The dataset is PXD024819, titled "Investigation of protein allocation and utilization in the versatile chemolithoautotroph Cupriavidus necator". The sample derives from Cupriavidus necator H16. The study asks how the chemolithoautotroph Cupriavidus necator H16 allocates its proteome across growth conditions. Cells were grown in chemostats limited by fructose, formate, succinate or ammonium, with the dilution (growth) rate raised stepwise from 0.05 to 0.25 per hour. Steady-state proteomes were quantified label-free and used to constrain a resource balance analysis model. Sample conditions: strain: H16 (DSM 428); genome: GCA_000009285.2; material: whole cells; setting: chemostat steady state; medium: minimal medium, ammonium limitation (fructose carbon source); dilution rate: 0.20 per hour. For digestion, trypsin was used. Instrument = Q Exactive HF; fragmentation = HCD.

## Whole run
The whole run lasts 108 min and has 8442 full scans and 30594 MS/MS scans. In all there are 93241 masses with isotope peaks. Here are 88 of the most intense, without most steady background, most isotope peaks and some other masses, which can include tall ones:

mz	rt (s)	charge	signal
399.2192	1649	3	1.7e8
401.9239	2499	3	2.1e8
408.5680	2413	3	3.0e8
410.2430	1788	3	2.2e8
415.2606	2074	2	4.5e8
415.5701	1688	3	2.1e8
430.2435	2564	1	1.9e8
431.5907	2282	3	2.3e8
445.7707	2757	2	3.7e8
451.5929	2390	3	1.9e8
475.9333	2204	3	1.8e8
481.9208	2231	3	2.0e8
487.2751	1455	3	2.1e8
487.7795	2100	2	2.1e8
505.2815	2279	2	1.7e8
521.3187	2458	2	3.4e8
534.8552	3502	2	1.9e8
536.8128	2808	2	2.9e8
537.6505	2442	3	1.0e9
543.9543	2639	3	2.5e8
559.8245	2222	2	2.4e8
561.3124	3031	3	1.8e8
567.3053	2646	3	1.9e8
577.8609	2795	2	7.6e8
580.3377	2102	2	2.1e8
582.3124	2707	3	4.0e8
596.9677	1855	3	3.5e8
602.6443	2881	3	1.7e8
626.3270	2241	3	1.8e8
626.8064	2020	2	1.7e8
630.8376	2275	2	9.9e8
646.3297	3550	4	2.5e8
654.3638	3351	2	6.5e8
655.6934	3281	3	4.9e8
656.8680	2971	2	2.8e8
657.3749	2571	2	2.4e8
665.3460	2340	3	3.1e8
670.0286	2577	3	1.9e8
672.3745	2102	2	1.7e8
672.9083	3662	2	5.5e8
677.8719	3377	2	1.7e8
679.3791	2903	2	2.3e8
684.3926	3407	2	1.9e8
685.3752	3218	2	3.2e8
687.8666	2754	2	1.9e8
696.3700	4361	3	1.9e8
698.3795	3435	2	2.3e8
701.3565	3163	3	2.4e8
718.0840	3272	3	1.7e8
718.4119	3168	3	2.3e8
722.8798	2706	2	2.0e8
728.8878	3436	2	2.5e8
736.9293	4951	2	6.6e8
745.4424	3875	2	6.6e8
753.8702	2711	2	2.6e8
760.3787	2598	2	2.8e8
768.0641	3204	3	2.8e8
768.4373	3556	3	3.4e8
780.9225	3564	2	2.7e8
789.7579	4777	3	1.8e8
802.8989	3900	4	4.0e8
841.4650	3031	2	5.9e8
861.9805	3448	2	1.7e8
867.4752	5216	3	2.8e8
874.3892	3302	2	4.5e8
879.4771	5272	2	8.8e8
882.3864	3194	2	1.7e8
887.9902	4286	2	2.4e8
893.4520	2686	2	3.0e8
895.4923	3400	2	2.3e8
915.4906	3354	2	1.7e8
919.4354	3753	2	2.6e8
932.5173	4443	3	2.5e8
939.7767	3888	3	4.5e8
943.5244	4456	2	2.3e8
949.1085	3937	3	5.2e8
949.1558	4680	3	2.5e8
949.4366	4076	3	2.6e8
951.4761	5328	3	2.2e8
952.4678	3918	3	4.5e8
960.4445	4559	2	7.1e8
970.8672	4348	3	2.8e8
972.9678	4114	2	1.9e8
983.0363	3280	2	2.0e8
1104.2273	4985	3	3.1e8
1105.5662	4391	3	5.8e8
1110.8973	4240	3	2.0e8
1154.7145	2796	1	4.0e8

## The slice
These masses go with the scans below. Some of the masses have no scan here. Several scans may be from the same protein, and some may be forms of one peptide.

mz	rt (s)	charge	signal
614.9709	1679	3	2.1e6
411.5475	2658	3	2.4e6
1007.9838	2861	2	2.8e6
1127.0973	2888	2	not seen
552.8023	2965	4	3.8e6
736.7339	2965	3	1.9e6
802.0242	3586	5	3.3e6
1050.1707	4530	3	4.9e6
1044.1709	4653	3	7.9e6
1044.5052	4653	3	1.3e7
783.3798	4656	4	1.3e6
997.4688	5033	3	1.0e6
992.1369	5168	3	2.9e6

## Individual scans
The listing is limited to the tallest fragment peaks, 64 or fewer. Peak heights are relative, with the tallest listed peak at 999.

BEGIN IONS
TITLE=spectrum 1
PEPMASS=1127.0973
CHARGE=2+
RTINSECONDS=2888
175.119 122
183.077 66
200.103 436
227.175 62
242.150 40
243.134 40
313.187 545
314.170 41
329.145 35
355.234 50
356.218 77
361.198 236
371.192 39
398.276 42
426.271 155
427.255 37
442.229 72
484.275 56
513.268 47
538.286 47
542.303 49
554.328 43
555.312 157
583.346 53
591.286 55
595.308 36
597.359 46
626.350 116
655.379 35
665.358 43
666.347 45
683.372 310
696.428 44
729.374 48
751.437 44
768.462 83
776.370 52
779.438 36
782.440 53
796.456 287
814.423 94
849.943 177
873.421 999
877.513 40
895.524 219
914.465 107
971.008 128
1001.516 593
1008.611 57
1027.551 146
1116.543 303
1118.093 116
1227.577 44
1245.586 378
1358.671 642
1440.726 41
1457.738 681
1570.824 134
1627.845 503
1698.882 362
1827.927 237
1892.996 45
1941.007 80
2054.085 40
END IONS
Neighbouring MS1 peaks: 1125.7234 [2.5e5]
Top candidate: AQLLEAGIVLEDKPGGATEWR
P(correct): 0.99
From: Cysteine--tRNA ligase (cysS, Q0KCA9)
Identified fragments:
y8	873.421
y13	1457.738
y12	1358.671
y9	1001.516
b3	313.187
y15	1627.845
b2	200.103
y11	1245.586
y16	1698.882
b7	683.372
y10	1116.543
b8	796.456
y17	1827.927
y2	361.198
b9	895.524
y16++	849.943
b5	555.312
b4	426.271
y19++	1027.551
y14	1570.824
y18++	971.008
y1	175.119
b6	626.350
parent-H2O++	1118.093
y17++	914.465
y15++	814.423
a8	768.462
y18	1941.007
LLE internal	356.218
b2-NH3	183.077
LL internal	227.175
b10	1008.611
QLLE internal	484.275
y4	591.286
y7	776.370
QLL internal	355.234
y13++	729.374
b5-NH3	538.286
b7-NH3	666.347
b19	1892.996
y11-H2O	1227.577
b7-H2O	665.358
a4	398.276
LEA internal	314.170
QL internal	242.150
y19	2054.085
LE internal	243.134
b9-H2O	877.513
LEAG internal	371.192
LLEA internal	427.255
a7	655.379

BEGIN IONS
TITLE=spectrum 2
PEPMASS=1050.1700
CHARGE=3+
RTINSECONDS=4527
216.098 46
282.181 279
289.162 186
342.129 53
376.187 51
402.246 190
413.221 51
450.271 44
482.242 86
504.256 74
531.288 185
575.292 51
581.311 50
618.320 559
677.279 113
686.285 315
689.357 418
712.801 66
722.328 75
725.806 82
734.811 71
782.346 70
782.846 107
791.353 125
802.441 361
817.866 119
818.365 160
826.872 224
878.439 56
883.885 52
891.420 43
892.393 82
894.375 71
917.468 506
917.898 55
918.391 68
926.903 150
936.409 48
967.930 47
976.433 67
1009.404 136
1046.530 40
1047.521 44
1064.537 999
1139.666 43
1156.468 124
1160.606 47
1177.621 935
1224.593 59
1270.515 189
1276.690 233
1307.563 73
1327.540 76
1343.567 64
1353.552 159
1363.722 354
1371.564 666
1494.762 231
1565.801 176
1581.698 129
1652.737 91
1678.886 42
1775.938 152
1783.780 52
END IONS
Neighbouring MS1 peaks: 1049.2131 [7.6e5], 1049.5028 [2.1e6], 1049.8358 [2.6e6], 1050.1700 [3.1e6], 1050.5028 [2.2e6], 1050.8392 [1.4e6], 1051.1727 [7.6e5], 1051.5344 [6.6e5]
Top candidate: RFAEAM[Oxidation]GDDFNTPIAMSVLFDLASEINR via the M+2 peak
P(correct): 0.99
From: Cysteine--tRNA ligase (cysS, Q0KCA9)
Identified fragments:
y9	1064.537
y10	1177.621
b12	1371.564
y5	618.320
y8	917.468
y6	689.357
y7	802.441
y12	1363.722
b12++	686.285
PIA internal	282.181
y11	1276.690
y13	1494.762
b15++	826.872
y3	402.246
b11	1270.515
y2	289.162
y4	531.288
y14	1565.801
b15-NH3++	818.365
b12-H2O	1353.552
y16	1775.938
b17-H2O++	926.903
b9	1009.404
b14	1581.698
b14++	791.353
b10	1156.468
b15-H2O++	817.866
b12-H2O++	677.279
b14-NH3++	782.846
b15	1652.737
b13-H2O++	725.806
b16++	892.393
b6	722.328
b4	504.256
b12-CH4SO	1307.563
b13++	734.811
b8	894.375
b14-H2O++	782.346
b18-H2O++	976.433
a12	1343.567
b16-NH3++	883.885
b16	1783.780
LFD internal	376.187
PIAM internal	413.221
b5	575.292
NT internal	216.098
y15	1678.886
y9-H2O	1046.530

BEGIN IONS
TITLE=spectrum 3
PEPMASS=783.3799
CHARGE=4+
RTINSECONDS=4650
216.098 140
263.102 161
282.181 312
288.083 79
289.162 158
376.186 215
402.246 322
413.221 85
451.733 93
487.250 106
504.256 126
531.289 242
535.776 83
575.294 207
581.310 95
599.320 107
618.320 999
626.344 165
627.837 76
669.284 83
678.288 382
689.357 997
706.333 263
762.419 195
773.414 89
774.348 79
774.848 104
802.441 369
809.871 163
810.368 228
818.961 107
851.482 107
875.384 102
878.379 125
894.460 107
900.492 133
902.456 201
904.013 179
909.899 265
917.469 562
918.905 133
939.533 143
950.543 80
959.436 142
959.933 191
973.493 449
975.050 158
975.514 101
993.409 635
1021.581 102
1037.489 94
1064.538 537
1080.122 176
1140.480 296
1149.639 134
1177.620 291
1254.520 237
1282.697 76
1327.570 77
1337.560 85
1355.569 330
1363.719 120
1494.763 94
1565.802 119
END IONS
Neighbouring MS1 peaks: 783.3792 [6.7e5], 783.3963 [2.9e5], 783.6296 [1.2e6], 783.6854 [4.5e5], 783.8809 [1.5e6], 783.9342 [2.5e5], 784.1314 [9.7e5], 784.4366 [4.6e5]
Top candidate: RFAEAMGDDFNTPIAMSVLFDLASEINR
P(correct): 0.98
From: Cysteine--tRNA ligase (cysS, Q0KCA9)
Identified fragments:
y5	618.320
y6	689.357
b9	993.409
y8	917.469
y9	1064.538
b12++	678.288
y7	802.441
b12	1355.569
y3	402.246
PIA internal	282.181
b10	1140.480
y10	1177.620
b6	706.333
y4	531.289
b11	1254.520
b15-NH3++	810.368
LFD internal	376.186
b5	575.294
b15-H2O++	809.871
DF internal	263.102
y2	289.162
NT internal	216.098
b17-H2O++	918.905
b4	504.256
b8	878.379
y12	1363.719
y14	1565.802
PIAMSV internal	599.320
b14-NH3++	774.848
b16-H2O++	875.384
y13	1494.763
PIAM internal	413.221
b12-H2O	1337.560
b12-H2O++	669.284
GDD internal	288.083
b14-H2O++	774.348
a12	1327.570

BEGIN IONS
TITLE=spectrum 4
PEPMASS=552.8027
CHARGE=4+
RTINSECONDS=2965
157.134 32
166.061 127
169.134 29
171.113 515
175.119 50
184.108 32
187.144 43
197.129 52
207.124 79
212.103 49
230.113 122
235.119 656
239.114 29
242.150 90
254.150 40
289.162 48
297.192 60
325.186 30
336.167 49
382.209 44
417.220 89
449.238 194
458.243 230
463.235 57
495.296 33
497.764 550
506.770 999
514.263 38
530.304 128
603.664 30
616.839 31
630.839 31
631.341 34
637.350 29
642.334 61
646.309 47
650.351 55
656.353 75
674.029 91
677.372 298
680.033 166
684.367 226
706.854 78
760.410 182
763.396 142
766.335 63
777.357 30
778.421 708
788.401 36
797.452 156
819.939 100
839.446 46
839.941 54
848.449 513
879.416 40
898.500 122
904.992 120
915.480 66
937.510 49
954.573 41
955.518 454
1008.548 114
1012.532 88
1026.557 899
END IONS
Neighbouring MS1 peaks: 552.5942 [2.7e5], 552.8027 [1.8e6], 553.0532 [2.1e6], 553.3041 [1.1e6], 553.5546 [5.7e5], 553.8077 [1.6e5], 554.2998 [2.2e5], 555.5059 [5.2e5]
Top candidate: GLAGTLGLLERDPHTFLQGGR
P(correct): 0.99
From: Cysteine--tRNA ligase (cysS, Q0KCA9)
Identified fragments:
y9++	506.770
y7	778.421
PH internal	235.119
y9-H2O++	497.764
b2	171.113
y15++	848.449
y17++	955.518
y6	677.372
y8++	458.243
y8-H2O++	449.238
y7-H2O	760.410
y19+++	680.033
y13++	763.396
y5	530.304
AGT internal	230.113
y16++	904.992
y14++	819.939
b3	242.150
y4	417.220
y9	1012.532
PH-CO internal	207.124
y12++	706.854
y18+++	656.353
y8	915.480
y11++	642.334
y15-H2O++ iso1	839.941
y1	175.119
AGT-H2O internal	212.103
PHT internal	336.167
y3	289.162
y15-H2O++	839.446
b5-H2O	382.209
LERD internal	514.263
b6-H2O	495.296
y16+++	603.664
y17+++	637.350
HT internal	239.114
Looks chimeric with: MRGPGFMLDDRFDV (3+, m/z 552.59): b6 646.309, y6 766.335, b7 777.357, y7 879.416

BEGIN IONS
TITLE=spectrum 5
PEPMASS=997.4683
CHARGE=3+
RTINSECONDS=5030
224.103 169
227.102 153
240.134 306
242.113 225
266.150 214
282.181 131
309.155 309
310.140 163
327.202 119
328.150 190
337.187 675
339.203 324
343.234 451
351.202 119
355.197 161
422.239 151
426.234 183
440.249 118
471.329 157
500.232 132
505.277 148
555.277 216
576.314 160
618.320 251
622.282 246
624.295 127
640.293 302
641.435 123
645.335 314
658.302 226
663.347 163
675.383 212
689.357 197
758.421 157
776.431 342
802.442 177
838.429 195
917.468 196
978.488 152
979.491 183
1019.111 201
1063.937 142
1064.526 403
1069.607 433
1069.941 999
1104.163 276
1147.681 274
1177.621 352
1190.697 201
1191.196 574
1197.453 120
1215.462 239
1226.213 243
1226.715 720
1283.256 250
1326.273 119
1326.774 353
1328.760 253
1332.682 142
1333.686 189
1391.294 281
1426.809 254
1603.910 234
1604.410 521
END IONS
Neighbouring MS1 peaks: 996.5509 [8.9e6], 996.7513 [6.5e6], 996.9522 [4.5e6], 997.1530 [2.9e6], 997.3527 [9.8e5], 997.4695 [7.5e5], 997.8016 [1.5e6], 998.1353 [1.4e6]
Relative to scan 3, the neutral mass is about 140.11 Da lighter. The peaks in common include scan 3's y5, y6, y7, y8 and y10. Moved by the same mass: that scan's b12 to 1215.462 (b11 here).
Top candidate: FAEAM[Oxidation]GDDFNTPIAMSVLFDLASEINR
P(correct): 0.90
From: Cysteine--tRNA ligase (cysS, Q0KCA9)
Identified fragments:
y10	1177.621
y5	618.320
b11	1215.462
y4++	266.150
y6	689.357
y8	917.468
y7	802.442
b11-H2O	1197.453

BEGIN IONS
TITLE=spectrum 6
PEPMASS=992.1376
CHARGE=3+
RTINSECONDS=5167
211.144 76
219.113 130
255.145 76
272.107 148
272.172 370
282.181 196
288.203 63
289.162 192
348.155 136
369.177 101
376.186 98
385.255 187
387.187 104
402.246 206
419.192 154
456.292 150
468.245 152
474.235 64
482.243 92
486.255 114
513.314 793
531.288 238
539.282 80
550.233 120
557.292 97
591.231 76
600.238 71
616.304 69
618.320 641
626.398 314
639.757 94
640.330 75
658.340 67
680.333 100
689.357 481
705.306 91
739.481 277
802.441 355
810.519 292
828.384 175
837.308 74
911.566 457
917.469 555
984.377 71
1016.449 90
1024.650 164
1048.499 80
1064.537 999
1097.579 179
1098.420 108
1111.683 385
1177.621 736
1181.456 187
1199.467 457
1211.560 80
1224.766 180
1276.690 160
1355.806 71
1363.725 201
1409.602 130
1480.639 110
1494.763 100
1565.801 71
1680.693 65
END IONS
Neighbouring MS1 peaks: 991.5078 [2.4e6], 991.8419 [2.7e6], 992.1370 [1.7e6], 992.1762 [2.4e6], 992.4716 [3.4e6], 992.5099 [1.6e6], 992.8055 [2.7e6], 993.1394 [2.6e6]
Relative to scan 5, this peptide measures about 15.99 Da lighter. Shared peaks include scan 5's y5, y6, y7, y8 and y10. Shifted by that mass: scan 5's b11 to 1199.467.
Top candidate: FAEAMGDDFNTPIAMSVLFDLASEINR
P(correct): 0.99
From: Cysteine--tRNA ligase (cysS, Q0KCA9)
Identified fragments:
y9	1064.537
y10	1177.621
y5	618.320
y8	917.469
y6	689.357
b11	1199.467
y7	802.441
y4	531.288
y3	402.246
y12	1363.725
PIA internal	282.181
y2	289.162
b11-H2O	1181.456
y11	1276.690
b4	419.192
b3	348.155
b13	1409.602
b2	219.113
b5	550.233
b14	1480.639
b10	1098.420
y13	1494.763
LFD internal	376.186
PI internal	211.144
b8	837.308
b9	984.377
y14	1565.801
b16-H2O	1680.693
Looks chimeric with: GLDTVATGDFAYYDQMLSLTALLGALPR (3+, m/z 991.51): y2 272.172, y3 385.255, b4 387.187, y4 456.292, b5 486.255, y5 513.314, b6 557.292, y6 626.398, b7 658.340, y7 739.481, y8 810.519, y9 911.566, y10 1024.650, b11 1048.499, y11 1111.683, b12 1211.560, y12 1224.766, y13 1355.806

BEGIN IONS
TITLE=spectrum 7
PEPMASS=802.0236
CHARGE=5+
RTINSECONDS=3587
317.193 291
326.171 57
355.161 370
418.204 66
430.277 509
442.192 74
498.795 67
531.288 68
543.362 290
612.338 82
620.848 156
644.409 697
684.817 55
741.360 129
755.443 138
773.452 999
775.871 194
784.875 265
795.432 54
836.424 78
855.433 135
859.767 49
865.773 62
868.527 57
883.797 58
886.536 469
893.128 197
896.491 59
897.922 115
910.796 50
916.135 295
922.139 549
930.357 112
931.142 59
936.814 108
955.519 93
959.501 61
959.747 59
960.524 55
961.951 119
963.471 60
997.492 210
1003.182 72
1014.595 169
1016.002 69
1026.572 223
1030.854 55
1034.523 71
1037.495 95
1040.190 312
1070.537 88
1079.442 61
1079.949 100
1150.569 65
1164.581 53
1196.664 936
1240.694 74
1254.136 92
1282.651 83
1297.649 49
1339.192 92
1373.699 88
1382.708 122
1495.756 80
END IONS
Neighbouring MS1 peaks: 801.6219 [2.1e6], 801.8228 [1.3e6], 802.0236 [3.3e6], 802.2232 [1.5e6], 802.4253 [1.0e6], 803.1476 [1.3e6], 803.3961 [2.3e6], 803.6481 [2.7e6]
Top candidate: GLAGTLGLLERDPHTFLQGGRSDDGISPEQIETLIAAR via the M+2 peak
P(correct): 0.90
From: Cysteine--tRNA ligase (cysS, Q0KCA9)
Identified fragments:
y7	773.452
b12	1196.664
y6	644.409
b27+++	922.139
y4	430.277
y8	886.536
PEQ internal	355.161
b30+++	1040.190
y3	317.193
y5	543.362
b26+++	893.128
y9	1014.595
y11++	620.848
y7-H2O	755.443
b25+++	855.433
b27++	1382.708
y26+++	936.814
b26++	1339.192
b24++	1254.136
b27-H2O++	1373.699
b25++	1282.651
y11-NH3++	612.338
b29++	1495.756
b24+++	836.424
y11	1240.694
SPEQ internal	442.192
y20-NH3++	1034.523
y9-H2O++	498.795
b17++	896.491
y8-H2O	868.527
b18++	960.524

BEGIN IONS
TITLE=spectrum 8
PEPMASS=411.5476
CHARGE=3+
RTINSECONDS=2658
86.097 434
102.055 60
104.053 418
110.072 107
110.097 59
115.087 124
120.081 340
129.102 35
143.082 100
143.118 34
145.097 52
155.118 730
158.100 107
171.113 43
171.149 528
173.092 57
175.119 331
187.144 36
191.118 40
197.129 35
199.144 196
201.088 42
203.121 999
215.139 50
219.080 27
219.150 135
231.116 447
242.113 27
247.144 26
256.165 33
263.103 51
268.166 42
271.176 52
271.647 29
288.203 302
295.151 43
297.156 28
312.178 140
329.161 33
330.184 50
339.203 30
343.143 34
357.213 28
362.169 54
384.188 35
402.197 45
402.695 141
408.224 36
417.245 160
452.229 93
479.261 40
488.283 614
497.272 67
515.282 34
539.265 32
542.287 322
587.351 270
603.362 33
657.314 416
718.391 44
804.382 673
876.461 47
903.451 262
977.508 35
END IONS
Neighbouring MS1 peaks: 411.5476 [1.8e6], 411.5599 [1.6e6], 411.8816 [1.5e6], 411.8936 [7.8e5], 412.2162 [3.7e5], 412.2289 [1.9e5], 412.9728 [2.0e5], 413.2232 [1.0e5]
Top candidate: VMVVFDMVHR
P(correct): 0.99
From: Cysteine--tRNA ligase (cysS, Q0KCA9)
Identified fragments:
a2	203.121
y6	804.382
VV-CO internal	171.149
b2	231.116
imm. M	104.053
y5	657.314
imm. F	120.081
y1	175.119
y4	542.287
y7	903.451
VV internal	199.144
y6++	402.695
y2	312.178
VF-CO internal	219.150
imm. H	110.072
y7++	452.229
VFD internal	362.169
FD internal	263.103
b3	330.184
y2-NH3	295.151
y5++	329.161
y4++	271.647
VF internal	247.144
Looks chimeric with: AAITASMVAELR (3+, m/z 411.56): b2 143.082, b3 256.165, y2 288.203, b4 357.213, y3 417.245, y4 488.283, b6 515.282, y5 587.351, y6 718.391, y8 876.461, y9 977.508

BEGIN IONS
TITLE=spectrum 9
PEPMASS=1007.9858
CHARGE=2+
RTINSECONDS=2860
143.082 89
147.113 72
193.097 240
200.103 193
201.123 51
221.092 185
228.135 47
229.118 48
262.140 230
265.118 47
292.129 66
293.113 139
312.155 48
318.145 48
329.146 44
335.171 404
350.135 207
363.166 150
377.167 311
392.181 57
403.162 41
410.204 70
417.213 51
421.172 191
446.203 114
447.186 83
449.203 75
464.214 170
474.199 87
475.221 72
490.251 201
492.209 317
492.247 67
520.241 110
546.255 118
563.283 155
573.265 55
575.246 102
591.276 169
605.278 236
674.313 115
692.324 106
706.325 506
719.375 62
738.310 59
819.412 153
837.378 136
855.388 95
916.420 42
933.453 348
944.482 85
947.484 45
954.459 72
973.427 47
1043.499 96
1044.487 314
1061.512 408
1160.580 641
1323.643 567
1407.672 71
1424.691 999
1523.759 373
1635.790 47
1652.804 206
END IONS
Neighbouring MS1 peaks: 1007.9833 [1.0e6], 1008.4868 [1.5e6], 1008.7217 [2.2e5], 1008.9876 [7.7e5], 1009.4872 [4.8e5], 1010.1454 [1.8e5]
Top candidate: AAGYEVTYVQNITDIDDK
P(correct): 0.99
From: Cysteine--tRNA ligase (cysS, Q0KCA9)
Identified fragments:
y12	1424.691
y10	1160.580
y11	1323.643
y6	706.325
y9	1061.512
a4	335.171
y13	1523.759
y8	933.453
b5	492.209
y9-NH3	1044.487
y3	377.167
GY-CO internal	193.097
y5	605.278
y2	262.140
GYE internal	350.135
y14	1652.804
y4	490.251
b3	200.103
AGYE internal	421.172
GY internal	221.092
a5	464.214
b6	591.276
a6	563.283
y7	819.412
b4	363.166
YE internal	293.113
b8-H2O	837.378
b7-H2O	674.313
b7	692.324
y9-H2O	1043.499
b8	855.388
b2	143.082
b5-H2O	474.199
GYEV internal	449.203
y1	147.113
b9	954.459
y12-NH3	1407.672
TYVQ internal	492.247
AGY internal	292.129
YEV internal	392.181
b6-H2O	573.265
VT internal	201.123
EV internal	229.118
VQ internal	228.135
TY internal	265.118
y8-NH3	916.420

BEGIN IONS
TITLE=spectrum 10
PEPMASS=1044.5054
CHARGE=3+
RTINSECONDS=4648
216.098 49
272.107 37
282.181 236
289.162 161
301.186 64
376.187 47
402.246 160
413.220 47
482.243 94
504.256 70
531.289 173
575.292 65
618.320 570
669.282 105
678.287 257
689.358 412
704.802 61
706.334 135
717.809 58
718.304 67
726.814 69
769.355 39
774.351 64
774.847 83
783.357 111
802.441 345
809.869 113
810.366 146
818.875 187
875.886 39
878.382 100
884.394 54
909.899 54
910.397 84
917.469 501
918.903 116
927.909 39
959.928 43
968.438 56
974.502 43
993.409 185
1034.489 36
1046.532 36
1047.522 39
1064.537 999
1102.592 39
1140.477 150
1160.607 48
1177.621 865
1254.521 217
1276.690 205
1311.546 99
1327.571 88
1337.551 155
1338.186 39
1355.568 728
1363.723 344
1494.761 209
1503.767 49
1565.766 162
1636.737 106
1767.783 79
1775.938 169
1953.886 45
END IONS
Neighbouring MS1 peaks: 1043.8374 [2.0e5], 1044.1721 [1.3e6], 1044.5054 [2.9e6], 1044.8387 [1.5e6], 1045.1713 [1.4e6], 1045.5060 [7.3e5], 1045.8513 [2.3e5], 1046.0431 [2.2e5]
Top candidate: RFAEAMGDDFNTPIAMSVLFDLASEINR via the M+1 peak
P(correct): 0.99
From: Cysteine--tRNA ligase (cysS, Q0KCA9)
Identified fragments:
y9	1064.537
y10	1177.621
b12	1355.568
y5	618.320
y8	917.469
y6	689.358
y7	802.441
y12	1363.723
b12++	678.287
PIA internal	282.181
b11	1254.521
y13	1494.761
y11	1276.690
b15++	818.875
b9	993.409
y4	531.289
y16	1775.938
y2	289.162
y3	402.246
b12-H2O	1337.551
b10	1140.477
b15-NH3++	810.366
b6	706.334
b17-H2O++	918.903
b15-H2O++	809.869
b14++	783.357
b15	1636.737
b12-H2O++	669.282
b8	878.382
a12	1327.571
b14-NH3++	774.847
b16	1767.783
b4	504.256
b13++	726.814
b13-NH3++	718.304
b5	575.292
b14-H2O++	774.351
b13-H2O++	717.809
b18-H2O++	968.438
b16++	884.394
NT internal	216.098
PIAM internal	413.220
LFD internal	376.187
b18	1953.886
b17++	927.909
b16-NH3++	875.886
y9-H2O	1046.532

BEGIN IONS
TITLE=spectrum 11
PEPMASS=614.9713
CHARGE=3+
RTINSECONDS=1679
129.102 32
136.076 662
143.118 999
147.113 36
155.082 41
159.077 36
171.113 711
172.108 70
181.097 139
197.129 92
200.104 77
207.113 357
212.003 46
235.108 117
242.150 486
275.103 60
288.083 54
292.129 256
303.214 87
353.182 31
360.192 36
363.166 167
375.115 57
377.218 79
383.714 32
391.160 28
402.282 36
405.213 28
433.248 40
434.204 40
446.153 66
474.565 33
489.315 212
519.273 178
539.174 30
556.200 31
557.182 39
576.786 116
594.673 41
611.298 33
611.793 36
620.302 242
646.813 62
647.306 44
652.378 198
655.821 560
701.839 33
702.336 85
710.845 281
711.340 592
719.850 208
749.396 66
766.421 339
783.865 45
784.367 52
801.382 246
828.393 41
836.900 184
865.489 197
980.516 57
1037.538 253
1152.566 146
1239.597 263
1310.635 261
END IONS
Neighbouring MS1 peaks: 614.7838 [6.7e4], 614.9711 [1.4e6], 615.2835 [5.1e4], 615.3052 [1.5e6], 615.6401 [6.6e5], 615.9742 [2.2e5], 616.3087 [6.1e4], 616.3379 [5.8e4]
Top candidate: GLAYQASDGDVNYSVRK
P(correct): 0.99
From: Cysteine--tRNA ligase (cysS, Q0KCA9)
Identified fragments:
a2	143.118
b2	171.113
imm. Y	136.076
y13-NH3++	711.340
y12++	655.821
b3	242.150
AY-CO internal	207.113
y6	766.421
y13-H2O++	710.845
y11	1239.597
y12	1310.635
YQ internal	292.129
y9	1037.538
y14++	801.382
y11++	620.302
y4	489.315
y13++	719.850
y5	652.378
y7	865.489
y15++	836.900
y9++	519.273
AYQ internal	363.166
y10	1152.566
AY internal	235.108
y10++	576.786
y2	303.214
a4	377.218
QA internal	200.104
QA-CO internal	172.108
y6-NH3	749.396
y12-H2O++	646.813
SDGD internal	375.115
y8	980.516
DGD internal	288.083
y12-NH3++	647.306
y15-NH3++	828.393
AYQA internal	434.204
y7++	433.248
y1	147.113
AS internal	159.077
y3	402.282
y11-NH3++	611.793
y11-H2O++	611.298
y6++	383.714
y1-H2O	129.102
b4	405.213

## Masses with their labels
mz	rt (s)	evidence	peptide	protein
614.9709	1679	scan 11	GLAYQASDGDVNYSVRK	cysS
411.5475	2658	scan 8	VMVVFDMVHR	cysS
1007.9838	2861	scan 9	AAGYEVTYVQNITDIDDK	cysS
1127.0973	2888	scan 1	AQLLEAGIVLEDKPGGATEWR	cysS
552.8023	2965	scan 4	GLAGTLGLLERDPHTFLQGGR	cysS
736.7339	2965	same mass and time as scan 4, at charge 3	GLAGTLGLLERDPHTFLQGGR	cysS
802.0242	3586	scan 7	GLAGTLGLLERDPHTFLQGGRSDDGISPEQIETLIAAR via the M+2 peak	cysS
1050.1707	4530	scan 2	RFAEAM[Oxidation]GDDFNTPIAMSVLFDLASEINR via the M+2 peak	cysS
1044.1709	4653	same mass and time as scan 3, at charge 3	RFAEAMGDDFNTPIAMSVLFDLASEINR	cysS
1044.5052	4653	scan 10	RFAEAMGDDFNTPIAMSVLFDLASEINR via the M+1 peak	cysS
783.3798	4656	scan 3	RFAEAMGDDFNTPIAMSVLFDLASEINR	cysS
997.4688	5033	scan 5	FAEAM[Oxidation]GDDFNTPIAMSVLFDLASEINR	cysS
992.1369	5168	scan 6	FAEAMGDDFNTPIAMSVLFDLASEINR	cysS

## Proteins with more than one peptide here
- Scans 1, 2, 3, 4, 5, 6, 7, 8, 9, 10 and 11: 8 peptides of Cysteine--tRNA ligase (cysS, Q0KCA9). These scans cover residues 45-54, 58-75, 134-150, 347-374, 386-423 and 440-460 of its 462 residues.